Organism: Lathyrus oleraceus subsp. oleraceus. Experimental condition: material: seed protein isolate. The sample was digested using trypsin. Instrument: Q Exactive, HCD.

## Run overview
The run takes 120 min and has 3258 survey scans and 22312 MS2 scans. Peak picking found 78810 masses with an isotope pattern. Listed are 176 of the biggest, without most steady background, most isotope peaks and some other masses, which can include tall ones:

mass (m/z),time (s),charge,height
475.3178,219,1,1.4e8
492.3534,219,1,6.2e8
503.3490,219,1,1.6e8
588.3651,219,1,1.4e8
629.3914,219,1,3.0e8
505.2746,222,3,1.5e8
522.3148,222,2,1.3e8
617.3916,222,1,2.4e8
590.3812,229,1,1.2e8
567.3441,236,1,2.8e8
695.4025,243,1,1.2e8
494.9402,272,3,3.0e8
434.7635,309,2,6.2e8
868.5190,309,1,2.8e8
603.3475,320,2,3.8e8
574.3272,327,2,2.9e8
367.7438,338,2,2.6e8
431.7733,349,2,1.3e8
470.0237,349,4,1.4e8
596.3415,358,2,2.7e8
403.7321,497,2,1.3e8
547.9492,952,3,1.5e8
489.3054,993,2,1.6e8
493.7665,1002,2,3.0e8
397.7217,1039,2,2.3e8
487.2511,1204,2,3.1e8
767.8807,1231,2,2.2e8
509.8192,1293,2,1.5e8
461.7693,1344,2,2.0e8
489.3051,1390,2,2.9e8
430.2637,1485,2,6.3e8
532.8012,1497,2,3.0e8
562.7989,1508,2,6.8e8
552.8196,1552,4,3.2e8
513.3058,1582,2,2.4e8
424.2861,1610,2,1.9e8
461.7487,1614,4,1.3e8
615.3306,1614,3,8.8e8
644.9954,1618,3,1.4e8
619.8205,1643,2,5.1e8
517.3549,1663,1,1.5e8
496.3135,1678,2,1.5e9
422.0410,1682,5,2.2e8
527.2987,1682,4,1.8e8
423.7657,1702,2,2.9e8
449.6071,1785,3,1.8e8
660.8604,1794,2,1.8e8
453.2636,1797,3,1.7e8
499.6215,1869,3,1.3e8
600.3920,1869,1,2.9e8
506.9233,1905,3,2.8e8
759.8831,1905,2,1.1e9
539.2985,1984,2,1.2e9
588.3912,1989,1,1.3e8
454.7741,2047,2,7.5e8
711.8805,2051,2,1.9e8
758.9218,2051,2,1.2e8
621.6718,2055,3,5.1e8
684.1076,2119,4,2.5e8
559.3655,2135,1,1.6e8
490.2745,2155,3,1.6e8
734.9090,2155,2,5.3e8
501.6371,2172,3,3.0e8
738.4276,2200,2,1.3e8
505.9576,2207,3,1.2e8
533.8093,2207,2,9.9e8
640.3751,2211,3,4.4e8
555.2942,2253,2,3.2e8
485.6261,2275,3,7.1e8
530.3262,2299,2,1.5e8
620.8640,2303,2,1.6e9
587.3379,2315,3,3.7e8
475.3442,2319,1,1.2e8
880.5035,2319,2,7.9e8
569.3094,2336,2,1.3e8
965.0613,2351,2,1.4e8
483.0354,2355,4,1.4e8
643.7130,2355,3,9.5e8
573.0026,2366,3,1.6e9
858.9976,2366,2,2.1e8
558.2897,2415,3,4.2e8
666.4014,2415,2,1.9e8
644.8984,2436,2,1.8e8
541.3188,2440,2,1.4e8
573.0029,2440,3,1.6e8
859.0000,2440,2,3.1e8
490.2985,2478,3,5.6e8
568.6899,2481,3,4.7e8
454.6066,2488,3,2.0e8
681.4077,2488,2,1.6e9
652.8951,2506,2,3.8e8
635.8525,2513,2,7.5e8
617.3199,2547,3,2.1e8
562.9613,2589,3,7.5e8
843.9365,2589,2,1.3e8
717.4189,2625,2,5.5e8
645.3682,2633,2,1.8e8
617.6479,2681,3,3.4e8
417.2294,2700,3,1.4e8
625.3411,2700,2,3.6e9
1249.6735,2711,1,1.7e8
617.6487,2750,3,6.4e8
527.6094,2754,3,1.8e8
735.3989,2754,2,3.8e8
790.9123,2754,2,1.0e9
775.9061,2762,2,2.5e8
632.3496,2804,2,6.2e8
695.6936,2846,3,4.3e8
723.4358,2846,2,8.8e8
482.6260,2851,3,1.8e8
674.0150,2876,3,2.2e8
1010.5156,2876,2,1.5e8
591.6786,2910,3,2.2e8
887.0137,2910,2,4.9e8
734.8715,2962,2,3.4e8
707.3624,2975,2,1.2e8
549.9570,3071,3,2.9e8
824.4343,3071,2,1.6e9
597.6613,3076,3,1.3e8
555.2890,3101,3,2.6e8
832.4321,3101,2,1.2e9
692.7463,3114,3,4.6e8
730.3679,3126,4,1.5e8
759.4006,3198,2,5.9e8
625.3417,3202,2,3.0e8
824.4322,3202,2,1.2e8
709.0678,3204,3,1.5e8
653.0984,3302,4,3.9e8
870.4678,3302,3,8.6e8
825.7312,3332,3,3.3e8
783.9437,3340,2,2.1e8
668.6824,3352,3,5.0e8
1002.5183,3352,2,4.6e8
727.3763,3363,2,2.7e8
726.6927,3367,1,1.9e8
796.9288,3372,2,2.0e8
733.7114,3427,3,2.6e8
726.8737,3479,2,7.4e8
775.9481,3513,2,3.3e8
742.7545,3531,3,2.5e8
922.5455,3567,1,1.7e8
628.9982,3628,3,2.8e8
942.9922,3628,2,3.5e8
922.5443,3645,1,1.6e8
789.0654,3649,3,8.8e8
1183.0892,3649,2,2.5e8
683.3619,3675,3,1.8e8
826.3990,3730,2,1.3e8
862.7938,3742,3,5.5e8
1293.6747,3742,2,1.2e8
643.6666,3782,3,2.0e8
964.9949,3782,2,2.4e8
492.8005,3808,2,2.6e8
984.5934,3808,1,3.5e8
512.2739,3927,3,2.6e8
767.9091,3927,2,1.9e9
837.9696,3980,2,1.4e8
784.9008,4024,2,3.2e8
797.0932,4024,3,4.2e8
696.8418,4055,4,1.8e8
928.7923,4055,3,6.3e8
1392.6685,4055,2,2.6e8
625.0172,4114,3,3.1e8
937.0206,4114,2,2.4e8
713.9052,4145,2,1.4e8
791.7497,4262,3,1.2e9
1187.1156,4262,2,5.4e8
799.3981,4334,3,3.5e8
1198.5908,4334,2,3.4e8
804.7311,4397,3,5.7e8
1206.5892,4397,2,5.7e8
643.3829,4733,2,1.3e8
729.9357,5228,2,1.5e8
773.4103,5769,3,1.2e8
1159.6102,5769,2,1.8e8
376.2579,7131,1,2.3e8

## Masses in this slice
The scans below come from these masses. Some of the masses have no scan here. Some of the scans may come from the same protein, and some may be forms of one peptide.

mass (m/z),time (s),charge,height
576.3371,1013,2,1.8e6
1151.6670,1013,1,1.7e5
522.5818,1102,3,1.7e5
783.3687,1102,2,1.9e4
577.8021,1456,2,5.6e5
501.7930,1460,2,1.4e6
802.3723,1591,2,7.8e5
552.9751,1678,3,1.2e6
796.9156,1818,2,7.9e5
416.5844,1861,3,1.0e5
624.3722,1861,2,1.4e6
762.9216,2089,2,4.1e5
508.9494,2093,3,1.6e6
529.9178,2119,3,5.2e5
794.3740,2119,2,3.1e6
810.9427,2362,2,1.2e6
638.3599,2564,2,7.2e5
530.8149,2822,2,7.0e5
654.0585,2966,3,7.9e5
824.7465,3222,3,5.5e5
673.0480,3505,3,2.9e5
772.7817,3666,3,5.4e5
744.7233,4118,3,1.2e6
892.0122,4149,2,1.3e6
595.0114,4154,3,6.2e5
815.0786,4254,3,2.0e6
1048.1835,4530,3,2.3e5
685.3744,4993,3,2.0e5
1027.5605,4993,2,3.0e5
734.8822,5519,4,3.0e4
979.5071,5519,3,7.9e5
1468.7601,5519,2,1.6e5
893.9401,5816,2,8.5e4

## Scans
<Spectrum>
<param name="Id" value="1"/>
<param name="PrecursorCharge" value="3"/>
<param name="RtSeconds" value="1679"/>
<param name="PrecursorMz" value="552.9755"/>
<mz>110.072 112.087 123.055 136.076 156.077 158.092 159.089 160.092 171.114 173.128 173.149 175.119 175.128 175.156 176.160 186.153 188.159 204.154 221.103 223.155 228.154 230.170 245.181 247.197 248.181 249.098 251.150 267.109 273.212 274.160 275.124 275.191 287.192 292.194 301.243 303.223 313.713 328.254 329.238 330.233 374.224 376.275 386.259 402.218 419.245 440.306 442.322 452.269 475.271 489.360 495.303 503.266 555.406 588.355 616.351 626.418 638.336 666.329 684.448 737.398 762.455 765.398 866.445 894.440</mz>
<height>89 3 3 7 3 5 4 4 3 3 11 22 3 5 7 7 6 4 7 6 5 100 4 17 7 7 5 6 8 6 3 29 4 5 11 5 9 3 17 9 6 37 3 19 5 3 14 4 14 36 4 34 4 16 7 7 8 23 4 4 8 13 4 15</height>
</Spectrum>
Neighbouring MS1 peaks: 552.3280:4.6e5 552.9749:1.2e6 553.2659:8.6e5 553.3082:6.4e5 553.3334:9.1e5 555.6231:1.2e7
Peaks accounted for: {"376.275": "y(1) +K[TMT6plex]", "489.360": "y(2) +L", "245.181": "y(2)(2+)", "626.418": "y(3) +H", "313.713": "y(3)(2+)", "374.224": "b(2) +[TMT6plex]-SG", "503.266": "b(3) +E", "666.329": "b(4) +Y", "765.398": "b(5) +V", "894.440": "b(6) +E", "475.271": "a(3)", "638.336": "a(4)", "737.398": "a(5)", "866.445": "a(6)", "110.072": "imm(H)", "136.076": "imm(Y)", "230.170": "cleaved tag"}
Match: [TMT6plex]-SGEYVEHHLK[TMT6plex] (prob. 99%)
Protein: Calnexin homolog (KIW84_071049, A0A9D4ZT44)

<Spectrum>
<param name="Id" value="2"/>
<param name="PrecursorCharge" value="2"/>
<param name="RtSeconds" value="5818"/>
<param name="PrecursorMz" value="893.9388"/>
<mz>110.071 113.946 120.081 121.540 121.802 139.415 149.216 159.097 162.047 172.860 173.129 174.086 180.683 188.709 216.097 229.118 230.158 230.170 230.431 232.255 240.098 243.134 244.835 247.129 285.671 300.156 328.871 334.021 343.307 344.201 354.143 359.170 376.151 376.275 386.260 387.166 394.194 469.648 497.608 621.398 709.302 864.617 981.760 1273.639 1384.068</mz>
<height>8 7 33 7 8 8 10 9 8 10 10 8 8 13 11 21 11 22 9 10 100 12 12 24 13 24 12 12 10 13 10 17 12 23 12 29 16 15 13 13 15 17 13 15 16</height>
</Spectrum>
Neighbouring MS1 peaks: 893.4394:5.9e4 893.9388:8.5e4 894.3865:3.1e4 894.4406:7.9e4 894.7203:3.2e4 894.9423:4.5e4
Peaks accounted for: -
Match: unassigned

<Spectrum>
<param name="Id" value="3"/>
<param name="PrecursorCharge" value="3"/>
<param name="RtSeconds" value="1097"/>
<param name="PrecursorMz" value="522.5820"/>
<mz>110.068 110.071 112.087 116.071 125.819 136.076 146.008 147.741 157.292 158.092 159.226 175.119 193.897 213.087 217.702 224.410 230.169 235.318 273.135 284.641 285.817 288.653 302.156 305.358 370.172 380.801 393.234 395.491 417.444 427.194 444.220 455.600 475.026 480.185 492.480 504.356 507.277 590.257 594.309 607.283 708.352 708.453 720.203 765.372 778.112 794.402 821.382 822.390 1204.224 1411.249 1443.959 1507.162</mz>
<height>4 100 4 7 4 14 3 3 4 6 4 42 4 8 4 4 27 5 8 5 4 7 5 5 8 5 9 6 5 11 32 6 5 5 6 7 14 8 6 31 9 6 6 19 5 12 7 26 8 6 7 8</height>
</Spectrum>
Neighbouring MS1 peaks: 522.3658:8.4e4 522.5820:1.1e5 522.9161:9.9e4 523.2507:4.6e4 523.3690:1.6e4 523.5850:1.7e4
Peaks accounted for: {"175.119": "y(1) +R", "444.220": "y(4) +GPD", "607.283": "y(5) +Y", "393.234": "b(1) +[TMT6plex]-Y", "507.277": "b(3) +GG", "594.309": "b(4) +S", "708.352": "b(6) +GG", "765.372": "b(7) +G", "822.390": "b(8) +G", "158.092": "y(1)-NH3", "370.172": "y(3)-NH3", "427.194": "y(4)-NH3", "590.257": "y(5)-NH3", "794.402": "a(8)", "213.087": "int(PD)", "110.071": "imm(H)", "112.087": "imm(R-NH3)", "136.076": "imm(Y)", "230.169": "cleaved tag"}
Match: [TMT6plex]-YGGSGGGGHYGPDR (prob. 99%)
Protein: Glycine-rich RNA-binding protein rz1a (KIW84_072465, A0A9D4VL16)

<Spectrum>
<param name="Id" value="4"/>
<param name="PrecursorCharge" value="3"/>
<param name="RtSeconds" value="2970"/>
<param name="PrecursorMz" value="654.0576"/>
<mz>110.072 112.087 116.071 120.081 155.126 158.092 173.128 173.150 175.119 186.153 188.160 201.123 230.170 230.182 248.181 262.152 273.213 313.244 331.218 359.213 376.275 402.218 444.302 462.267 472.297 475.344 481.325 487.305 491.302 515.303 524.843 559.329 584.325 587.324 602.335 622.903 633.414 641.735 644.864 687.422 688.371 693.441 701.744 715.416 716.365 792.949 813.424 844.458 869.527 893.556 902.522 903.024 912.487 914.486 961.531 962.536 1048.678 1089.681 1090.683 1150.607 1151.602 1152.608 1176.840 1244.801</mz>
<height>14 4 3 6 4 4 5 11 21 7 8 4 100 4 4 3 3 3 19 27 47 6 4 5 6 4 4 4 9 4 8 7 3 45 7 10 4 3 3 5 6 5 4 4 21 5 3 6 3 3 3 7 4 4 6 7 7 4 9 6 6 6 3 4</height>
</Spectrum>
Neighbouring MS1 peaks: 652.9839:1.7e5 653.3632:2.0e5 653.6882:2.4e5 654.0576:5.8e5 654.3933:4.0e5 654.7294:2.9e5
Peaks accounted for: {"376.275": "y(1) +K[TMT6plex]", "491.302": "y(2) +D", "481.325": "y(4)(2+) +LK[TMT6plex]", "1048.678": "y(5) +S", "524.843": "y(5)(2+)", "1244.801": "y(7) +PV", "622.903": "y(7)(2+)", "687.422": "y(8)(2+) +E", "359.213": "b(1) +[TMT6plex]-E", "472.297": "b(2) +L", "587.324": "b(3) +D", "716.365": "b(4) +E", "813.424": "b(5) +P", "912.487": "b(6) +V", "792.949": "b(10)(2+)", "331.218": "a(1)", "444.302": "a(2)", "559.329": "a(3)", "688.371": "a(4)", "173.128": "int(SL-CO)", "201.123": "int(SL)", "869.527": "int(PVSLK[TMT6plex]D)", "230.170": "cleaved tag"}
Match: [TMT6plex]-ELDEPVSLK[TMT6plex]DK[TMT6plex] (prob. 99%)
Protein: Calnexin homolog (KIW84_071049, A0A9D4ZT44)

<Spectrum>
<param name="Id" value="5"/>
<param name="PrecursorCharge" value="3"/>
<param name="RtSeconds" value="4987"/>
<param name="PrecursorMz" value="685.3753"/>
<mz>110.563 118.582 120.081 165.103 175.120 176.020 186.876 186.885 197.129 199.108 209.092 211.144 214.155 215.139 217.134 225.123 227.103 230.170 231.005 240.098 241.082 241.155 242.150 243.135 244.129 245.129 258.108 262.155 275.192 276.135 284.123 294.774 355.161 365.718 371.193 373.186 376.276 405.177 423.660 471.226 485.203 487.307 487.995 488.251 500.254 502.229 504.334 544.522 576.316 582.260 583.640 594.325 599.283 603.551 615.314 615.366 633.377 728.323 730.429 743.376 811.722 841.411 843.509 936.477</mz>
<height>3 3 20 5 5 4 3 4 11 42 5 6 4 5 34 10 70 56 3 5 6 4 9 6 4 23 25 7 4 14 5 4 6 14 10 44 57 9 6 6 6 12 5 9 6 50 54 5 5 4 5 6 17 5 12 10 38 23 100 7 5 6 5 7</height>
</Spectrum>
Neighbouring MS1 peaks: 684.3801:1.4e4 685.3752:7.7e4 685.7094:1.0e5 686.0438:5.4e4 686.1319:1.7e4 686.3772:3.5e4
Peaks accounted for: {"376.276": "y(1) +K[TMT6plex]", "504.334": "y(2) +Q", "633.377": "y(3) +E", "730.429": "y(4) +P", "365.718": "y(4)(2+)", "843.509": "y(5) +I", "243.135": "b(2) +[Acetyl]-SI", "841.411": "b(7)", "487.307": "y(2)-NH3", "615.366": "y(3)-H2O", "225.123": "b(2)-H2O", "215.139": "a(2)", "355.161": "int(PEQ)", "371.193": "int(QEI)", "373.186": "int(PFQ)", "405.177": "int(FQE)", "471.226": "int(PEPF)", "502.229": "int(EPFQ)", "599.283": "int(PEPFQ)", "615.314": "int(PFQEI)", "728.323": "int(PEPFQE)", "743.376": "int(PFQEIQ)", "120.081": "imm(F)", "230.170": "cleaved tag"}
Match: [Acetyl]-SIPEPFQEIQIPEQK[TMT6plex] (prob. 90%)
Protein: TauD/TfdA-like domain-containing protein (KIW84_058132, A0A9D4X470)

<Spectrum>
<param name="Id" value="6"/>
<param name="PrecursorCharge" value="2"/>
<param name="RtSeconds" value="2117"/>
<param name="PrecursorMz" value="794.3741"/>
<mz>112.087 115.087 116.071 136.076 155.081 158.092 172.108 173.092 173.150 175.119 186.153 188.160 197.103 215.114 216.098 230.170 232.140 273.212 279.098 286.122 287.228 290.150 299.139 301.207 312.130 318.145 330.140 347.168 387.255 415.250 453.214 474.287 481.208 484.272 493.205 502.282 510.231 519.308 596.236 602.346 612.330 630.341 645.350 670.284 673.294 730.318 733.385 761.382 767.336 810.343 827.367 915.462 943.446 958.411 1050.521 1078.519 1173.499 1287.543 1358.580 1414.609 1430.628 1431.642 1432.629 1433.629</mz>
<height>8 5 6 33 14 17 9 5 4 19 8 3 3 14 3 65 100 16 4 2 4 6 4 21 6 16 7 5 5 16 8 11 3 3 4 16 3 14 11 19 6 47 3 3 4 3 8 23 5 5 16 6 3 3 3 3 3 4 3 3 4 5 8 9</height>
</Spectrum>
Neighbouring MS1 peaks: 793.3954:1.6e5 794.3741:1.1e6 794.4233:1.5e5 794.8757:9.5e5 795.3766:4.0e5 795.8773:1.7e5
Peaks accounted for: {"175.119": "y(1) +R", "232.140": "y(2) +G", "347.168": "y(3) +D", "510.231": "y(4) +Y", "673.294": "y(5) +Y", "730.318": "y(6) +G", "827.367": "y(7) +P", "958.411": "y(8) +M", "1173.499": "y(10) +SQ", "1287.543": "y(11) +N", "301.207": "b(1) +[TMT6plex]-A", "415.250": "b(2) +N", "502.282": "b(3) +S", "630.341": "b(4) +Q", "761.382": "b(5) +M", "915.462": "b(7) +PG", "1078.519": "b(8) +Y", "158.092": "y(1)-NH3", "215.114": "y(2)-NH3", "330.140": "y(3)-NH3", "493.205": "y(4)-NH3", "810.343": "y(7)-NH3", "484.272": "b(3)-H2O", "612.330": "b(4)-H2O", "273.212": "a(1)", "387.255": "a(2)", "474.287": "a(3)", "602.346": "a(4)", "733.385": "a(5)", "1050.521": "a(8)", "155.081": "int(PG)", "216.098": "int(SQ)", "279.098": "int(YD)", "286.122": "int(MPG)", "318.145": "int(PGY)", "481.208": "int(PGYY)", "596.236": "int(PGYYD)", "112.087": "imm(R-NH3)", "136.076": "imm(Y)", "230.170": "cleaved tag"}
Match: [TMT6plex]-ANSQMPGYYDGR (prob. 99%)
Protein: Ribulose bisphosphate carboxylase small subunit (KIW84_040443, A0A9D4X7I8)

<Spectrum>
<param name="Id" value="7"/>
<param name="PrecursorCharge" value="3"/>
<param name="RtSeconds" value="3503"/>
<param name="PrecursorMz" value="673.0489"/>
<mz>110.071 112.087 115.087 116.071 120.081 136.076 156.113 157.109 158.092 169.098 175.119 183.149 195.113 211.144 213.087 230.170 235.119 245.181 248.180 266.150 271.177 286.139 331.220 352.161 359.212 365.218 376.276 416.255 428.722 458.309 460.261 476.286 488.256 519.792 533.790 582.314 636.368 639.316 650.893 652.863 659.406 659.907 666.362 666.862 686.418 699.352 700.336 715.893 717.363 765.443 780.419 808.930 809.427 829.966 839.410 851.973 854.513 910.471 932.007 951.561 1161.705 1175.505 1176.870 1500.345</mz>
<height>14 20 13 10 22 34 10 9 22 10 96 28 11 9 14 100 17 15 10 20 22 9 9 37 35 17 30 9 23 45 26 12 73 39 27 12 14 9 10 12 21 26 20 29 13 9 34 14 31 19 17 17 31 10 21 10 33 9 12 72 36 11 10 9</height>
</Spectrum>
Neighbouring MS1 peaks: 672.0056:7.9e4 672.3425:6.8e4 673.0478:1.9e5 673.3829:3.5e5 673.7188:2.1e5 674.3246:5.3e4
Peaks accounted for: {"175.119": "y(1) +R", "458.309": "y(4) +GLL", "686.418": "y(6) +VE", "854.513": "y(8) +PA", "951.561": "y(9) +P", "476.286": "y(9)(2+)", "1161.705": "y(11) +PI", "659.406": "y(12)(2+) +R", "765.443": "y(14)(2+) +PD", "829.966": "y(15)(2+) +E", "359.212": "b(1) +[TMT6plex]-E", "488.256": "b(2) +E", "700.336": "b(4) +PD", "428.722": "b(5)(2+) +R", "533.790": "b(7)(2+) +PI", "582.314": "b(8)(2+) +P", "666.362": "b(10)(2+) +PA", "715.893": "b(11)(2+) +V", "780.419": "b(12)(2+) +E", "808.930": "b(13)(2+) +G", "157.109": "y(1)-H2O", "158.092": "y(1)-NH3", "271.177": "y(2)-NH3", "650.893": "y(12)-NH3(2+)", "839.410": "b(5)-NH3", "331.220": "a(1)", "460.261": "a(2)", "169.098": "int(PA)", "183.149": "int(PI-CO)", "195.113": "int(PP)", "211.144": "int(PI)", "213.087": "int(PD)", "266.150": "int(PPA)", "286.139": "int(VEG)", "365.218": "int(PPAV)", "112.087": "imm(R-NH3)", "230.170": "cleaved tag", "659.907": "y(12)(2+)+i", "666.862": "b(10)(2+)+i", "809.427": "b(13)(2+)+i"}
Match: [TMT6plex]-EEPDRPIPPAVEGLLR (prob. 99%)
Protein: K Homology domain-containing protein (KIW84_061561, A0A9D4W5D4)

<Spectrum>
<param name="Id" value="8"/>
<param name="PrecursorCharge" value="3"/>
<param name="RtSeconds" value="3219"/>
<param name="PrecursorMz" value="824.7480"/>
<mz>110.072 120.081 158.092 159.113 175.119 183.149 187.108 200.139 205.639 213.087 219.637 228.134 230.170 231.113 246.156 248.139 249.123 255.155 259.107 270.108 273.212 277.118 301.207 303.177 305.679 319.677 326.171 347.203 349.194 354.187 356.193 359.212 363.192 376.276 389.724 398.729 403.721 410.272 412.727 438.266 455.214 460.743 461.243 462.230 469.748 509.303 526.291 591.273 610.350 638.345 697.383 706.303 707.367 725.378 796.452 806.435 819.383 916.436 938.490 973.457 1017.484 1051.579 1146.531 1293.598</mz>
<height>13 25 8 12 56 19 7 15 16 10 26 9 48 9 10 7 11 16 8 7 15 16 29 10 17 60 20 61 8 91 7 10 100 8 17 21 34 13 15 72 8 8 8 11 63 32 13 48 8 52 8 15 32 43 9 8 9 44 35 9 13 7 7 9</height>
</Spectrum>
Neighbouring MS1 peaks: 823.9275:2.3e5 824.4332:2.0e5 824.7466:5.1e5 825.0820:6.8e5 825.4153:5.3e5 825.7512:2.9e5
Peaks accounted for: {"175.119": "y(1) +R", "246.156": "y(2) +A", "347.203": "y(3) +T", "462.230": "y(4) +D", "591.273": "y(5) +E", "706.303": "y(6) +D", "819.383": "y(7) +L", "916.436": "y(8) +P", "1017.484": "y(9) +T", "1146.531": "y(10) +E", "1293.598": "y(11) +F", "301.207": "b(1) +[TMT6plex]-A", "438.266": "b(2) +H", "219.637": "b(2)(2+)", "509.303": "b(3) +A", "255.155": "b(3)(2+)", "638.345": "b(4) +E", "319.677": "b(4)(2+)", "725.378": "b(5) +S", "363.192": "b(5)(2+)", "412.727": "b(6)(2+) +V", "938.490": "b(7) +N", "469.748": "b(7)(2+)", "1051.579": "b(8) +L", "526.291": "b(8)(2+)", "158.092": "y(1)-NH3", "973.457": "y(17)-H2O(2+)", "707.367": "b(5)-H2O", "354.187": "b(5)-H2O(2+)", "806.435": "b(6)-H2O", "403.721": "b(6)-H2O(2+)", "460.743": "b(7)-H2O(2+)", "273.212": "a(1)", "410.272": "a(2)", "610.350": "a(4)", "697.383": "a(5)", "159.113": "int(SV-CO)", "187.108": "int(SV)", "200.139": "int(NL-CO)", "228.134": "int(NL)", "249.123": "int(FE-CO)", "259.107": "int(FE-H2O)", "277.118": "int(FE)", "326.171": "int(PLD)", "356.193": "int(NLQ)", "455.214": "int(PLDE)", "110.072": "imm(H)", "120.081": "imm(F)", "230.170": "cleaved tag", "461.243": "b(7)-H2O(2+)+i"}
Match: [TMT6plex]-AHAESVNLQFETPLDEDTAR (prob. 99%)
Protein: aspartate-semialdehyde dehydrogenase (KIW84_070154, A0A9D4VFF3)

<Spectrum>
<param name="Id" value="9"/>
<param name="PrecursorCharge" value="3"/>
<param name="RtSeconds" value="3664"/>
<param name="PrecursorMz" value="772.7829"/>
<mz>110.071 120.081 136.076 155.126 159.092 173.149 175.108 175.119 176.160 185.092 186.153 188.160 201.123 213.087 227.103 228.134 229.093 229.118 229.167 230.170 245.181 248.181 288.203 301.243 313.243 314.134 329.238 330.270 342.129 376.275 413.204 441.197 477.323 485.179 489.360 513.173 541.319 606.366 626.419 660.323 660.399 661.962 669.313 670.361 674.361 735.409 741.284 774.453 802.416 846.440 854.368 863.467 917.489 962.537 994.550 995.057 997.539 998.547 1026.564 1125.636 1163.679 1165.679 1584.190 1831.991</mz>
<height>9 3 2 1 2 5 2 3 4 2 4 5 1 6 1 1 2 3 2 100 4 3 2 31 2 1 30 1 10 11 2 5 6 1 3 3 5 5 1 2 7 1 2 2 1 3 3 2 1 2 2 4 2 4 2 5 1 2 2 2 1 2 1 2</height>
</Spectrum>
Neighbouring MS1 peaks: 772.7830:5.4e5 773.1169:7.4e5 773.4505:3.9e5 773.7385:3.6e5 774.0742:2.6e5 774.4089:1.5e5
Peaks accounted for: {"376.275": "y(1) +K[TMT6plex]", "477.323": "y(2) +T", "606.366": "y(3) +E", "735.409": "y(4) +E", "863.467": "y(5) +Q", "962.537": "y(6) +V", "660.399": "y(7)(2+) +K[TMT6plex]", "774.453": "y(9)(2+) +ID", "994.550": "y(13)(2+)", "329.238": "b(1) +[TMT6plex]-V", "541.319": "b(3) +PD", "670.361": "b(4) +E", "997.539": "b(7) +VID", "846.440": "y(5)-NH3", "301.243": "a(1)", "342.129": "int(PDE)", "441.197": "int(PDEV)", "669.313": "int(PDEVID)", "230.170": "cleaved tag", "998.547": "b(7)+i"}
Match: [TMT6plex]-VPDEVIDK[TMT6plex]VQEETK[TMT6plex] (prob. 99%)
Protein: U6 snRNA-associated Sm-like protein LSm4 (LSM4, A0A9D5AZQ8)

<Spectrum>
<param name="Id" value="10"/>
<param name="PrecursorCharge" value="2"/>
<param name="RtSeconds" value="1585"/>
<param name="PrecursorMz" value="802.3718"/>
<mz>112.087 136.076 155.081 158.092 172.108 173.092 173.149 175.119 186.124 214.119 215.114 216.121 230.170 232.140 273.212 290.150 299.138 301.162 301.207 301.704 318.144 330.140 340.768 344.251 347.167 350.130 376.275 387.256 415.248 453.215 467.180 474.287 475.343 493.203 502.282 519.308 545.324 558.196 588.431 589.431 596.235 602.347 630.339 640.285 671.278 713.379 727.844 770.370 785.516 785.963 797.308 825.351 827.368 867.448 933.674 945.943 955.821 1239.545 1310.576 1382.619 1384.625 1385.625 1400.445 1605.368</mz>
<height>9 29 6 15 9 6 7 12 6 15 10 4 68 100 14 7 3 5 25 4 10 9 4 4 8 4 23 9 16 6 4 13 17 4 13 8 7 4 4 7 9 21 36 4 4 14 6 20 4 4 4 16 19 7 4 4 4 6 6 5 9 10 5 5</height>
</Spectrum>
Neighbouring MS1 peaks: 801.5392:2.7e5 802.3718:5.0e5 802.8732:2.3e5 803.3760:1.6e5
Against scan 6, this peptide measures about 16.00 Da heavier. Recurring here: that scan's b(1), b(2), b(3), b(4), y(1), y(2), y(3) and y(7).
Peaks accounted for: {"175.119": "y(1) +R", "232.140": "y(2) +G", "347.167": "y(3) +D", "827.368": "y(7)", "301.207": "b(1) +[TMT6plex]-A", "415.248": "b(2) +N", "502.282": "b(3) +S", "630.339": "b(4) +Q", "158.092": "y(1)-NH3", "215.114": "y(2)-NH3", "330.140": "y(3)-NH3", "493.203": "y(4)-NH3", "1239.545": "y(11)-CH4SO", "713.379": "b(5)-CH4SO", "867.448": "b(7)-CH4SO", "273.212": "a(1)", "387.256": "a(2)", "474.287": "a(3)", "602.347": "a(4)", "770.370": "precursor-CH4SO(2+)", "155.081": "int(PG)", "318.144": "int(PGY)", "596.235": "int(PGYYD)", "112.087": "imm(R-NH3)", "136.076": "imm(Y)", "230.170": "cleaved tag"}
Match: [TMT6plex]-ANSQM[Oxidation]PGYYDGR (prob. 99%)
Protein: Ribulose bisphosphate carboxylase small subunit (KIW84_040443, A0A9D4X7I8)

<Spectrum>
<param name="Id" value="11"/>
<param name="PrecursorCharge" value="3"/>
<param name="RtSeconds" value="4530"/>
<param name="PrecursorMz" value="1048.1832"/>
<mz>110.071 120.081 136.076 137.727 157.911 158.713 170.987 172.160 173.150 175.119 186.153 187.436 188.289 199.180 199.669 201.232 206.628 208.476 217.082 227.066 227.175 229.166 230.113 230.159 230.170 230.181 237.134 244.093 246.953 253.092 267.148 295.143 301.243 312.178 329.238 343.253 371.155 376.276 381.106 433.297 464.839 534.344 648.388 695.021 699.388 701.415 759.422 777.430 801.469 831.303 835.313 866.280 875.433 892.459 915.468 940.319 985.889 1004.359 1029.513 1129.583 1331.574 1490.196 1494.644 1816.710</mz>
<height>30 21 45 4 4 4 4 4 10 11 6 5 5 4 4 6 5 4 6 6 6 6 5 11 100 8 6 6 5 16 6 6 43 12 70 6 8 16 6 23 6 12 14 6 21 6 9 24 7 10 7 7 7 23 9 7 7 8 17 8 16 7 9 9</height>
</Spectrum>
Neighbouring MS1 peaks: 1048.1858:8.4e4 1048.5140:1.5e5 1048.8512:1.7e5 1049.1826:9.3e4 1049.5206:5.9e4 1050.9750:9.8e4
Peaks accounted for: {"376.276": "y(1) +K[TMT6plex]", "433.297": "y(2) +G", "534.344": "y(3) +T", "648.388": "y(4) +N", "777.430": "y(5) +E", "892.459": "y(6) +D", "1029.513": "y(7) +H", "329.238": "b(1) +[TMT6plex]-V", "699.388": "b(5)", "915.468": "b(7) +SE", "1331.574": "b(11)", "1494.644": "b(12) +Y", "759.422": "y(5)-H2O", "875.433": "y(6)-NH3", "301.243": "a(1)", "199.180": "int(LI-CO)", "217.082": "int(TD)", "227.175": "int(LI)", "237.134": "int(VH)", "244.093": "int(EN)", "253.092": "int(HD)", "267.148": "int(FF-CO)", "295.143": "int(FF)", "371.155": "int(PGTD)", "110.071": "imm(H)", "120.081": "imm(F)", "136.076": "imm(Y)", "230.170": "cleaved tag"}
Match: [TMT6plex]-VPGTDSEEDDGYLIFFVHDENTGK[TMT6plex] (prob. 99%)
Protein: Carotenoid 9,10(9',10')-cleavage dioxygenase 1 (CCD1, Q8LP17)

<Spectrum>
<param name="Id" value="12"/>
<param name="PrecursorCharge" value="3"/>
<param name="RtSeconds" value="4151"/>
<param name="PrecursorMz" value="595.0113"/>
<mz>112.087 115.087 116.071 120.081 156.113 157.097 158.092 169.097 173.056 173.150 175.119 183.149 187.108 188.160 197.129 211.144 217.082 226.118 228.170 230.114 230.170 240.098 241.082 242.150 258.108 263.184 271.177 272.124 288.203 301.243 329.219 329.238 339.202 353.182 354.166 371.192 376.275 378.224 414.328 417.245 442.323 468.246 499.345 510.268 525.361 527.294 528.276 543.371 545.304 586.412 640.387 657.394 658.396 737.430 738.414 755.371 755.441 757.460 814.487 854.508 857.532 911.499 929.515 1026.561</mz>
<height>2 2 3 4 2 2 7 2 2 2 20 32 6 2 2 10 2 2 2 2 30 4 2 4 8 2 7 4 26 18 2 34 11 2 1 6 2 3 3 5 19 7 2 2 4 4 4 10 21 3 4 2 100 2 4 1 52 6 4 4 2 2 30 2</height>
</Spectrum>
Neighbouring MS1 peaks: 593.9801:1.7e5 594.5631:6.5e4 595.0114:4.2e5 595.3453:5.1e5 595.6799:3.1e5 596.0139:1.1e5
Peaks accounted for: {"175.119": "y(1) +R", "288.203": "y(2) +L", "417.245": "y(3) +E", "545.304": "y(4) +Q", "755.441": "y(6) +PI", "378.224": "y(6)(2+)", "854.508": "y(7) +V", "1026.561": "y(9) +GD", "329.238": "b(1) +[TMT6plex]-V", "442.323": "b(2) +L", "543.371": "b(3) +T", "658.396": "b(4) +D", "757.460": "b(5) +V", "814.487": "b(6) +G", "929.515": "b(7) +D", "158.092": "y(1)-NH3", "271.177": "y(2)-NH3", "527.294": "y(4)-H2O", "528.276": "y(4)-NH3", "737.430": "y(6)-H2O", "738.414": "y(6)-NH3", "525.361": "b(3)-H2O", "640.387": "b(4)-H2O", "911.499": "b(7)-H2O", "301.243": "a(1)", "414.328": "a(2)", "157.097": "int(VG)", "173.056": "int(GD)", "183.149": "int(PI-CO)", "197.129": "int(VP)", "211.144": "int(PI)", "217.082": "int(TD)", "230.114": "int(QE-CO)", "240.098": "int(QE-H2O)", "242.150": "int(IQ)", "258.108": "int(QE)", "272.124": "int(DVG)", "339.202": "int(PIQ)", "353.182": "int(IQE-H2O)", "371.192": "int(IQE)", "468.246": "int(PIQE)", "112.087": "imm(R-NH3)", "230.170": "cleaved tag"}
Match: [TMT6plex]-VLTDVGDVPIQELR (prob. 99%)
Protein: arginase (KIW84_076429, A0A9D4VY69)

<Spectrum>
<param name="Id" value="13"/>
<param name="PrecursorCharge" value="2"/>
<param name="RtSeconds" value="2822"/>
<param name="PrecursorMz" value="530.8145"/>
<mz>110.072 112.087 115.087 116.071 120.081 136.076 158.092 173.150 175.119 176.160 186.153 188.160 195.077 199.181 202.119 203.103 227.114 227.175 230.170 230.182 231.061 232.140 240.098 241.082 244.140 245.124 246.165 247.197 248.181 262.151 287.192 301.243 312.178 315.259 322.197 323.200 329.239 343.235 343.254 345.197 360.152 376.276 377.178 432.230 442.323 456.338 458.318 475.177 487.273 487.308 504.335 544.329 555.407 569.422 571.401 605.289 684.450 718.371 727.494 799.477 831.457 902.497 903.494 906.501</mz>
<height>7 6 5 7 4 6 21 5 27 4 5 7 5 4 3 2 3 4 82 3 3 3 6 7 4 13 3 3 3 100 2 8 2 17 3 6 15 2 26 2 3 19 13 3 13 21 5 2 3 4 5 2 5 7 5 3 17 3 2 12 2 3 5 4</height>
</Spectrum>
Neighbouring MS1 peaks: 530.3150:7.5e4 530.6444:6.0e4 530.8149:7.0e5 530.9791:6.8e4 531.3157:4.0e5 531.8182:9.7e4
Peaks accounted for: {"175.119": "y(1) +R", "262.151": "y(2) +S", "377.178": "y(3) +D", "605.289": "y(5) +LD", "718.371": "y(6) +L", "343.254": "b(1) +[TMT6plex]-L", "456.338": "b(2) +L", "569.422": "b(3) +L", "684.450": "b(4) +D", "799.477": "b(5) +D", "158.092": "y(1)-NH3", "244.140": "y(2)-H2O", "245.124": "y(2)-NH3", "360.152": "y(3)-NH3", "475.177": "y(4)-NH3", "315.259": "a(1)", "199.181": "int(LL-CO)", "227.175": "int(LL)", "231.061": "int(DD)", "112.087": "imm(R-NH3)", "230.170": "cleaved tag"}
Match: [TMT6plex]-LLLDDSR (prob. 99%)
Protein: Alpha-mannosidase (KIW84_033128, A0A9D4XW30)

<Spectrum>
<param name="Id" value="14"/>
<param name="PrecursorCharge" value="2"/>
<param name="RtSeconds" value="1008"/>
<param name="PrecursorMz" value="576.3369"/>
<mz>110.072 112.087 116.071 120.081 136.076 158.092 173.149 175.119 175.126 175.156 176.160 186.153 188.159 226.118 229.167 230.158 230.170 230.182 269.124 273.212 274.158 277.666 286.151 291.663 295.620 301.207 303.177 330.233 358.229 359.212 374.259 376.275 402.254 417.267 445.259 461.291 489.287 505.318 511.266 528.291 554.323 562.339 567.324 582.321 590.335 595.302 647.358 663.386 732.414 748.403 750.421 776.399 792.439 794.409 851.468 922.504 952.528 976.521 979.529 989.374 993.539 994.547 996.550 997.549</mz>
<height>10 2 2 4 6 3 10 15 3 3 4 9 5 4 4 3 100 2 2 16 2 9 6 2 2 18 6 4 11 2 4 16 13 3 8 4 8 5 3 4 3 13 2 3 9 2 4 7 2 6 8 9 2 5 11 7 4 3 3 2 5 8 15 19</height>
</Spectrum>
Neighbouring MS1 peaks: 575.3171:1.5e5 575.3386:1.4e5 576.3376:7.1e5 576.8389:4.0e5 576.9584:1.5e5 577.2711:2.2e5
Peaks accounted for: {"376.275": "y(1) +K[TMT6plex]", "505.318": "y(2) +E", "562.339": "y(3) +G", "663.386": "y(4) +T", "750.421": "y(5) +S", "851.468": "y(6) +T", "301.207": "b(1) +[TMT6plex]-A", "402.254": "b(2) +T", "489.287": "b(3) +S", "590.335": "b(4) +T", "647.358": "b(5) +G", "776.399": "b(6) +E", "732.414": "y(5)-H2O", "273.212": "a(1)", "374.259": "a(2)", "461.291": "a(3)", "748.403": "a(6)", "230.170": "cleaved tag"}
Match: [TMT6plex]-ATSTGEK[TMT6plex] (prob. 99%)
Protein: Heat shock cognate 70 kDa protein 2 (KIW84_075943, A0A9D4VXS2)

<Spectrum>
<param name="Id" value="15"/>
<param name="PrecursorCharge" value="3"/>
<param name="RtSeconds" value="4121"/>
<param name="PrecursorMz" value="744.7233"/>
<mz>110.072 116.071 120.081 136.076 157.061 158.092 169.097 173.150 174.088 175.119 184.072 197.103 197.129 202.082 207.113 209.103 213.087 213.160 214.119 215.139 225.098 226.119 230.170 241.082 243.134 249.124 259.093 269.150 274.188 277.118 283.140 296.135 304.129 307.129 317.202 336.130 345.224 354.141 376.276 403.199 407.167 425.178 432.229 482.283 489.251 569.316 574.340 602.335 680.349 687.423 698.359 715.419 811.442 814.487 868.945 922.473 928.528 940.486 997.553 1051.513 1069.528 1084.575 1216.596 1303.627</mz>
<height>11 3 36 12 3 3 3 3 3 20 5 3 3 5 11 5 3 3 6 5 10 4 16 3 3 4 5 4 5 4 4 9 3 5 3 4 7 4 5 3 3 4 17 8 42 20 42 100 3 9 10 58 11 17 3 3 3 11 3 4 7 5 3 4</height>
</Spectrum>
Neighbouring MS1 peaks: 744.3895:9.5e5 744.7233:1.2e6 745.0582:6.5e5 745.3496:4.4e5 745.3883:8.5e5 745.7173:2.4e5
Peaks accounted for: {"175.119": "y(1) +R", "274.188": "y(2) +V", "345.224": "y(3) +A", "482.283": "y(4) +H", "569.316": "y(5) +S", "698.359": "y(6) +E", "811.442": "y(7) +L", "940.486": "y(8) +E", "1069.528": "y(9) +E", "1216.596": "y(10) +F", "1303.627": "y(11) +S", "317.202": "b(1) +[TMT6plex]-S", "432.229": "b(2) +D", "489.251": "b(3) +G", "602.335": "b(4) +I", "715.419": "b(5) +I", "814.487": "b(6) +V", "928.528": "b(7) +N", "158.092": "y(1)-NH3", "680.349": "y(6)-H2O", "922.473": "y(8)-H2O", "1051.513": "y(9)-H2O", "997.553": "b(8)-H2O", "574.340": "a(4)", "687.423": "a(5)", "174.088": "int(NS-CO)", "184.072": "int(NS-H2O)", "197.103": "int(SH-CO)", "202.082": "int(NS)", "209.103": "int(HA)", "213.160": "int(IV)", "214.119": "int(VN)", "215.139": "int(EL-CO)", "225.098": "int(SH)", "241.082": "int(EE-H2O)", "243.134": "int(EL)", "249.124": "int(FE-CO)", "259.093": "int(EE)", "277.118": "int(FE)", "296.135": "int(SHA)", "336.130": "int(ESH-H2O)", "354.141": "int(ESH)", "425.178": "int(ESHA)", "110.072": "imm(H)", "120.081": "imm(F)", "230.170": "cleaved tag"}
Match: [TMT6plex]-SDGIIVNSFEELESHAVR isolated at M+1 (prob. 99%)
Protein: Glycosyltransferase (KIW84_020489, A0A9D4Y574)

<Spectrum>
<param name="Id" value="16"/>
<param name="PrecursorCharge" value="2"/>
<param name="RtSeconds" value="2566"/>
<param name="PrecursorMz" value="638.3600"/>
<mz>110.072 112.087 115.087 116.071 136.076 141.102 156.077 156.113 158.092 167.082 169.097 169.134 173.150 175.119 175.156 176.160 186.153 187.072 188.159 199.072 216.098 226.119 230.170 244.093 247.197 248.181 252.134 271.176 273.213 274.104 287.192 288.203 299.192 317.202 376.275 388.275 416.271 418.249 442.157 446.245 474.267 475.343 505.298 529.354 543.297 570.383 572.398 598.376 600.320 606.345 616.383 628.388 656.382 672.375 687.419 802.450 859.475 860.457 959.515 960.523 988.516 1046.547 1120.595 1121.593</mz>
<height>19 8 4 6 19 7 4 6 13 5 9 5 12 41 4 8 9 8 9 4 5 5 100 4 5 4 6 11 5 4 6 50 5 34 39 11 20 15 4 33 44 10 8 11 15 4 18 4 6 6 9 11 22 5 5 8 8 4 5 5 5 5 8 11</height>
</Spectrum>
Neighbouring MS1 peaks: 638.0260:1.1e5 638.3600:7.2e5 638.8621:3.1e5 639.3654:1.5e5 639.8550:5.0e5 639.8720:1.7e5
Peaks accounted for: {"175.119": "y(1) +R", "288.203": "y(2) +L", "474.267": "y(4) +GE", "959.515": "y(9)", "317.202": "b(1) +[TMT6plex]-S", "416.271": "b(2) +V", "529.354": "b(3) +L", "616.383": "b(4) +S", "687.419": "b(5) +A", "802.450": "b(6) +D", "859.475": "b(7) +G", "988.516": "b(8) +E", "158.092": "y(1)-NH3", "271.176": "y(2)-NH3", "598.376": "b(4)-H2O", "388.275": "a(2)", "960.523": "a(8)", "244.093": "int(ADG)", "274.104": "int(SAD)", "112.087": "imm(R-NH3)", "230.170": "cleaved tag"}
Match: [TMT6plex]-SVLSADGELR (prob. 99%)
Protein: Glycosyltransferase (KIW84_020489, A0A9D4Y574)

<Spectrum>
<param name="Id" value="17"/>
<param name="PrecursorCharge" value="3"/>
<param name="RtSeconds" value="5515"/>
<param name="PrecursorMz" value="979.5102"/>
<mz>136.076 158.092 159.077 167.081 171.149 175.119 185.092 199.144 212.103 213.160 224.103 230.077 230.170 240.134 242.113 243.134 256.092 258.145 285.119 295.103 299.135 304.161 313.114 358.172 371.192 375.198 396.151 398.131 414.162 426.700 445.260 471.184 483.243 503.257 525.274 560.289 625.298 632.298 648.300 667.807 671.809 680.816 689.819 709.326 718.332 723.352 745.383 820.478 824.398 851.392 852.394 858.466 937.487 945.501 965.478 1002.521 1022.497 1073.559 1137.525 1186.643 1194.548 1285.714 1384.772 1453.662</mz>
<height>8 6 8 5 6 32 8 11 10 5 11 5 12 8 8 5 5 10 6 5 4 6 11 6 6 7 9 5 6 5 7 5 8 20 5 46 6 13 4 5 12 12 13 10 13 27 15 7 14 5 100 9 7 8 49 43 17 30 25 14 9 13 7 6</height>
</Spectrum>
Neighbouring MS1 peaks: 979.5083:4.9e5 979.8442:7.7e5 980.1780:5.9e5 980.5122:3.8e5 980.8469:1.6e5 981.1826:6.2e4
Peaks accounted for: {"175.119": "y(1) +R", "304.161": "y(2) +E", "375.198": "y(3) +A", "503.257": "y(4) +Q", "632.298": "y(5) +E", "745.383": "y(6) +L", "858.466": "y(7) +L", "945.501": "y(8) +S", "1002.521": "y(9) +G", "1073.559": "y(10) +A", "1186.643": "y(11) +L", "1285.714": "y(12) +V", "1384.772": "y(13) +V", "445.260": "b(2) +[TMT6plex]-SQ", "560.289": "b(3) +D", "723.352": "b(4) +Y", "852.394": "b(5) +E", "965.478": "b(6) +I", "1022.497": "b(7) +G", "1137.525": "b(8) +D", "1194.548": "b(9) +G", "1453.662": "b(12) +TTG", "158.092": "y(1)-NH3", "358.172": "y(3)-NH3", "824.398": "a(5)", "937.487": "a(6)", "159.077": "int(GT)", "171.149": "int(VV-CO)", "199.144": "int(VV)", "213.160": "int(VL)", "230.077": "int(GDG)", "240.134": "int(TGV-H2O)", "243.134": "int(EI)", "258.145": "int(TGV)", "371.192": "int(LEQ)", "136.076": "imm(Y)", "230.170": "cleaved tag"}
Match: [TMT6plex]-SQDYEIGDGTTGVVVLAGSLLEQAER (prob. 99%)
Protein: T-complex protein 1 subunit epsilon (KIW84_052782, A0A9D4WQZ2)

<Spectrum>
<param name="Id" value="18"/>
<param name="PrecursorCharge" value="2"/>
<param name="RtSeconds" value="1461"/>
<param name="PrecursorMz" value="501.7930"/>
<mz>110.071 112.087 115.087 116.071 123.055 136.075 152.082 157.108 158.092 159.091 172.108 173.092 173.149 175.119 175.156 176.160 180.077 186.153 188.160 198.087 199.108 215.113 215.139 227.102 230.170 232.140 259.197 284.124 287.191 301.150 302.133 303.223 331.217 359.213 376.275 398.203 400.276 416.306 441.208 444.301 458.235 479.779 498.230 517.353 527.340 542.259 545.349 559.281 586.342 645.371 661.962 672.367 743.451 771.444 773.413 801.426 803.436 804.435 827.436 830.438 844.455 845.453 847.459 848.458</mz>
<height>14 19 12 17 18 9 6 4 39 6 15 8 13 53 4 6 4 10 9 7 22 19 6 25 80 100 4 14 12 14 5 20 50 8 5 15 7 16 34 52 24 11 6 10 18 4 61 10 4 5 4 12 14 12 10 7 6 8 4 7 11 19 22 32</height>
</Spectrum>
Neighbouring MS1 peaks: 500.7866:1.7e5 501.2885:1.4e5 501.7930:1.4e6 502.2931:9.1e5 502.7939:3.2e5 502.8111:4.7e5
Peaks accounted for: {"175.119": "y(1) +R", "232.140": "y(2) +G", "458.235": "y(4) +PE", "559.281": "y(5) +T", "672.367": "y(6) +I", "331.217": "b(1) +[TMT6plex]-T", "444.301": "b(2) +I", "545.349": "b(3) +T", "771.444": "b(5) +PE", "157.108": "y(1)-H2O", "158.092": "y(1)-NH3", "215.113": "y(2)-NH3", "441.208": "y(4)-NH3", "542.259": "y(5)-NH3", "527.340": "b(3)-H2O", "303.223": "a(1)", "416.306": "a(2)", "517.353": "a(3)", "743.451": "a(5)", "199.108": "int(TP)", "215.139": "int(IT)", "227.102": "int(PE)", "284.124": "int(PEG)", "112.087": "imm(R-NH3)", "230.170": "cleaved tag"}
Match: [TMT6plex]-TITPEGR (prob. 95%)
Protein: arginase (KIW84_076429, A0A9D4VY69)

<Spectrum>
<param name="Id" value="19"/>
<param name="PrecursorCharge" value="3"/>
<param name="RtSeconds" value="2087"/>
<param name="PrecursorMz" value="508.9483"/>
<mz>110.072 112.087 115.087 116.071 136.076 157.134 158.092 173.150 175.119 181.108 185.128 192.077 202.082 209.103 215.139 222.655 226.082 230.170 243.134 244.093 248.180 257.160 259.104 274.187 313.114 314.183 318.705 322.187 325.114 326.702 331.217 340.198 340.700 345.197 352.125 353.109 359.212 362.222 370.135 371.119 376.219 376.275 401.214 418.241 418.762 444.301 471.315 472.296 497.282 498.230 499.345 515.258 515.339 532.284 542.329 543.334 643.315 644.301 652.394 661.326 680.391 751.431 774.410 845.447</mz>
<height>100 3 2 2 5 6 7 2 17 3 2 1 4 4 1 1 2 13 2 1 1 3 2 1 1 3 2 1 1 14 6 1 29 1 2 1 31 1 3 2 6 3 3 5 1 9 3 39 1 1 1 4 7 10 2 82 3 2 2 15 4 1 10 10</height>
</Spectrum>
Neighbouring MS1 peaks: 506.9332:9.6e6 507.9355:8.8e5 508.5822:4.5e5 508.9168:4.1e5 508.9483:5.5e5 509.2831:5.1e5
Peaks accounted for: {"175.119": "y(1) +R", "274.187": "y(2) +V", "418.241": "y(4) +SG", "532.284": "y(5) +N", "661.326": "y(6) +E", "774.410": "y(7) +I", "845.447": "y(8) +A", "359.212": "b(1) +[TMT6plex]-E", "472.296": "b(2) +I", "543.334": "b(3) +A", "680.391": "b(4) +H", "340.700": "b(4)(2+)", "751.431": "b(5) +A", "376.219": "b(5)(2+)", "497.282": "b(7)(2+) +IE", "158.092": "y(1)-NH3", "257.160": "y(2)-NH3", "314.183": "y(3)-NH3", "401.214": "y(4)-NH3", "515.258": "y(5)-NH3", "643.315": "y(6)-H2O", "644.301": "y(6)-NH3", "331.217": "a(1)", "444.301": "a(2)", "515.339": "a(3)", "652.394": "a(4)", "157.134": "int(IA-CO)", "181.108": "int(AH-CO)", "185.128": "int(IA)", "202.082": "int(NS)", "209.103": "int(AH)", "215.139": "int(IE-CO)", "226.082": "int(EN-H2O)", "243.134": "int(IE)", "244.093": "int(EN)", "259.104": "int(NSG)", "322.187": "int(IAH)", "110.072": "imm(H)", "112.087": "imm(R-NH3)", "230.170": "cleaved tag"}
Match: [TMT6plex]-EIAHAIENSGVR (prob. 99%)
Protein: Glycosyltransferase (KIW84_020489, A0A9D4Y574)

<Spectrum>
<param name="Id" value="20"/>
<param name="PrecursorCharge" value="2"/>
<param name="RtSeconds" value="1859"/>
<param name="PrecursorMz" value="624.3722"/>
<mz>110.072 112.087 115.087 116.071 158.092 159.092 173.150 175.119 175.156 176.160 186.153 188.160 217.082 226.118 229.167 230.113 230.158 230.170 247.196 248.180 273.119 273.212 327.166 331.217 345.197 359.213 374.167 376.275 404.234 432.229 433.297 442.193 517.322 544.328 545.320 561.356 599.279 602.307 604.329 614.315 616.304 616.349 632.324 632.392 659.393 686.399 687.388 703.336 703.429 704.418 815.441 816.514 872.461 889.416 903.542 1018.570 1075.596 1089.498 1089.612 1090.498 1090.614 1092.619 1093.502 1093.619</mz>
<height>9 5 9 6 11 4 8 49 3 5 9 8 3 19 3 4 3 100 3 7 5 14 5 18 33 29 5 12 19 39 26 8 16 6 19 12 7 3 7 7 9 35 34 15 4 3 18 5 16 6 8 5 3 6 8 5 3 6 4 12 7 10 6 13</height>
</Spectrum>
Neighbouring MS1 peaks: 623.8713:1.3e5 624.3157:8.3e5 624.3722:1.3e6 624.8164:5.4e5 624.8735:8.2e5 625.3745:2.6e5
Peaks accounted for: {"376.275": "y(1) +K[TMT6plex]", "433.297": "y(2) +G", "561.356": "y(3) +Q", "632.392": "y(4) +A", "703.429": "y(5) +A", "816.514": "y(6) +I", "903.542": "y(7) +S", "345.197": "b(1) +[TMT6plex]-D", "432.229": "b(2) +S", "616.349": "b(4) +IA", "687.388": "b(5) +A", "815.441": "b(6) +Q", "872.461": "b(7) +G", "544.328": "y(3)-NH3", "686.399": "y(5)-NH3", "404.234": "a(2)", "517.322": "a(3)", "659.393": "a(5)", "230.170": "cleaved tag"}
Match: [TMT6plex]-DSIAAQGK[TMT6plex] (prob. 99%)
Protein: 40s ribosomal protein L44e (KIW84_072471, A0A9D4ZUE3)
Apparently also in the isolation window: [TMT6plex]-EWSPQTDR (2+, m/z 624.32): y(1) 175.119, y(5) 616.304, b(3) 632.324, y(6) 703.336, y(7) 889.416

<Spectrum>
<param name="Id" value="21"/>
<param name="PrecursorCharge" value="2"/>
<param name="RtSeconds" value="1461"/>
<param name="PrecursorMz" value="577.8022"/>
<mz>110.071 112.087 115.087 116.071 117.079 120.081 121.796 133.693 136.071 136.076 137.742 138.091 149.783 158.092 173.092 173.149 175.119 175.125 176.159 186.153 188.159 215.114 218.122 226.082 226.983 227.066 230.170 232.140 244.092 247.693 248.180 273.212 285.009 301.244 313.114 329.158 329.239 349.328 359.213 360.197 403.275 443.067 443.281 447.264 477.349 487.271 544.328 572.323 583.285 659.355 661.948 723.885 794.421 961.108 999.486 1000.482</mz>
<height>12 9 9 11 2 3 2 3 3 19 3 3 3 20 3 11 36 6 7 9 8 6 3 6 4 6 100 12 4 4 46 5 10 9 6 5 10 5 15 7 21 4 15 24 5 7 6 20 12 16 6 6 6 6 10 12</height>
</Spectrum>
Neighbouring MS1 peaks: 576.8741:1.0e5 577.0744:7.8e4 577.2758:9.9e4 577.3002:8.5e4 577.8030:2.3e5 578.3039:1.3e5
Peaks accounted for: {"175.119": "y(1) +R", "232.140": "y(2) +G", "583.285": "y(5) +SYT", "329.239": "b(1) +[TMT6plex]-V", "443.281": "b(2) +N", "572.323": "b(3) +E", "659.355": "b(4) +S", "158.092": "y(1)-NH3", "215.114": "y(2)-NH3", "301.244": "a(1)", "544.328": "a(3)", "112.087": "imm(R-NH3)", "136.076": "imm(Y)", "230.170": "cleaved tag"}
Match: [TMT6plex]-VNESYTGR (prob. 98%)
Protein: Carotenoid 9,10(9',10')-cleavage dioxygenase 1 (CCD1, Q8LP17)

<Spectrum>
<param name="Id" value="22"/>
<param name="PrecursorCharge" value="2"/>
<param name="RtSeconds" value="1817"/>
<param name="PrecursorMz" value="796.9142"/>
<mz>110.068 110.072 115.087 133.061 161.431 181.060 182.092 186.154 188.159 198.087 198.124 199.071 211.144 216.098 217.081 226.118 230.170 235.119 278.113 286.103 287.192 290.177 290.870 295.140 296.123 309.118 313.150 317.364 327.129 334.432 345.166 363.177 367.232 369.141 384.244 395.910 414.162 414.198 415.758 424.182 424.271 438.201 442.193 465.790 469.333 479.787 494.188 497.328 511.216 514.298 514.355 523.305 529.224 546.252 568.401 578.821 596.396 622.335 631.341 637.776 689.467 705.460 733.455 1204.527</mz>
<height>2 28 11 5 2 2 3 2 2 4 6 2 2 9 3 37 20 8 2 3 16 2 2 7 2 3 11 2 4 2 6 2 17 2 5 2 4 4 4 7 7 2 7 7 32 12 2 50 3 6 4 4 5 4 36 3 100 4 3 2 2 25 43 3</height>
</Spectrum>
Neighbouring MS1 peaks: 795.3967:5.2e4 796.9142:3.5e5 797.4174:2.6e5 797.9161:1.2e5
Peaks accounted for: -
Match: unidentified

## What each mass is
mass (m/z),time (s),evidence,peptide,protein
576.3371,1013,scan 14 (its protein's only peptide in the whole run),[TMT6plex]-ATSTGEK[TMT6plex],Heat shock cognate 70 kDa protein 2 (A0A9D4VXS2) (rests on one peptide)
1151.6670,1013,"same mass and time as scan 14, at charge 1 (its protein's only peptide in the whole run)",[TMT6plex]-ATSTGEK[TMT6plex],Heat shock cognate 70 kDa protein 2 (A0A9D4VXS2) (rests on one peptide)
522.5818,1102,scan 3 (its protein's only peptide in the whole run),[TMT6plex]-YGGSGGGGHYGPDR,Glycine-rich RNA-binding protein rz1a (A0A9D4VL16) (rests on one peptide)
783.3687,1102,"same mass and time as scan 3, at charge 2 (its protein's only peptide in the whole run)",[TMT6plex]-YGGSGGGGHYGPDR,Glycine-rich RNA-binding protein rz1a (A0A9D4VL16) (rests on one peptide)
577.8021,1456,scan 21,[TMT6plex]-VNESYTGR,CCD1
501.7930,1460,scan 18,[TMT6plex]-TITPEGR,arginase (A0A9D4VY69)
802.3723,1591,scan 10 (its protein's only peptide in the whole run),[TMT6plex]-ANSQM[Oxidation]PGYYDGR,Ribulose bisphosphate carboxylase small subunit (A0A9D4X7I8) (rests on one peptide)
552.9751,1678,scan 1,[TMT6plex]-SGEYVEHHLK[TMT6plex],Calnexin homolog (A0A9D4ZT44)
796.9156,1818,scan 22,unlabelled,-
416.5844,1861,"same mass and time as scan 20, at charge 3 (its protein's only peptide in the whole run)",[TMT6plex]-DSIAAQGK[TMT6plex],40s ribosomal protein L44e (A0A9D4ZUE3) (rests on one peptide)
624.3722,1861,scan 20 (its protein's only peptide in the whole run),[TMT6plex]-DSIAAQGK[TMT6plex],40s ribosomal protein L44e (A0A9D4ZUE3) (rests on one peptide)
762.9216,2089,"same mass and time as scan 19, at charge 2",[TMT6plex]-EIAHAIENSGVR,Glycosyltransferase (A0A9D4Y574)
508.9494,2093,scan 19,[TMT6plex]-EIAHAIENSGVR,Glycosyltransferase (A0A9D4Y574)
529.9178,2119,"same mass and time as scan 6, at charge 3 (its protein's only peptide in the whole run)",[TMT6plex]-ANSQMPGYYDGR,Ribulose bisphosphate carboxylase small subunit (A0A9D4X7I8) (rests on one peptide)
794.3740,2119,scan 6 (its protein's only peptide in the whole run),[TMT6plex]-ANSQMPGYYDGR,Ribulose bisphosphate carboxylase small subunit (A0A9D4X7I8) (rests on one peptide)
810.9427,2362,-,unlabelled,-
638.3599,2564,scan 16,[TMT6plex]-SVLSADGELR,Glycosyltransferase (A0A9D4Y574)
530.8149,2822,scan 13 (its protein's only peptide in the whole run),[TMT6plex]-LLLDDSR,Alpha-mannosidase (A0A9D4XW30) (rests on one peptide)
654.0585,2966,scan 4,[TMT6plex]-ELDEPVSLK[TMT6plex]DK[TMT6plex],Calnexin homolog (A0A9D4ZT44)
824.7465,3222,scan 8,[TMT6plex]-AHAESVNLQFETPLDEDTAR,aspartate-semialdehyde dehydrogenase (A0A9D4VFF3)
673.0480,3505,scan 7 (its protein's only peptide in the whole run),[TMT6plex]-EEPDRPIPPAVEGLLR,K Homology domain-containing protein (A0A9D4W5D4) (rests on one peptide)
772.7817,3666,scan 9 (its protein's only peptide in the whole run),[TMT6plex]-VPDEVIDK[TMT6plex]VQEETK[TMT6plex],LSM4 (rests on one peptide)
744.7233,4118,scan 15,[TMT6plex]-SDGIIVNSFEELESHAVR isolated at M+1,Glycosyltransferase (A0A9D4Y574)
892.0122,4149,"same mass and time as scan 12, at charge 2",[TMT6plex]-VLTDVGDVPIQELR,arginase (A0A9D4VY69)
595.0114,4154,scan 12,[TMT6plex]-VLTDVGDVPIQELR,arginase (A0A9D4VY69)
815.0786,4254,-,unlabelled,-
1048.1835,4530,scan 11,[TMT6plex]-VPGTDSEEDDGYLIFFVHDENTGK[TMT6plex],CCD1
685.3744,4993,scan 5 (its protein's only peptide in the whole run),[Acetyl]-SIPEPFQEIQIPEQK[TMT6plex],TauD/TfdA-like domain-containing protein (A0A9D4X470) (rests on one peptide)
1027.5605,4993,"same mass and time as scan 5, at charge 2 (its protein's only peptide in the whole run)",[Acetyl]-SIPEPFQEIQIPEQK[TMT6plex],TauD/TfdA-like domain-containing protein (A0A9D4X470) (rests on one peptide)
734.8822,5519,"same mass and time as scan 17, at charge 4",[TMT6plex]-SQDYEIGDGTTGVVVLAGSLLEQAER,T-complex protein 1 subunit epsilon (A0A9D4WQZ2)
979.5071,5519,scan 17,[TMT6plex]-SQDYEIGDGTTGVVVLAGSLLEQAER,T-complex protein 1 subunit epsilon (A0A9D4WQZ2)
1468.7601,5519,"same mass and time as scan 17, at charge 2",[TMT6plex]-SQDYEIGDGTTGVVVLAGSLLEQAER,T-complex protein 1 subunit epsilon (A0A9D4WQZ2)
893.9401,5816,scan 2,unlabelled,-

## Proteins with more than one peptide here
- Scans 1 and 4: 2 peptides of Calnexin homolog (KIW84_071049, A0A9D4ZT44). These scans cover residues 88-98 and 166-175 of its 539 residues.
- Scans 11 and 21: 2 peptides of Carotenoid 9,10(9',10')-cleavage dioxygenase 1 (CCD1, Q8LP17). These scans cover residues 404-411 and 473-496 of its 541 residues.
- Scans 12 and 18: 2 peptides of arginase (KIW84_076429, A0A9D4VY69). These scans cover residues 109-122 and 220-226 of its 338 residues.
- Scans 15, 16 and 19: 3 peptides of Glycosyltransferase (KIW84_020489, A0A9D4Y574). These scans cover residues 242-259, 324-335 and 469-478 of its 513 residues.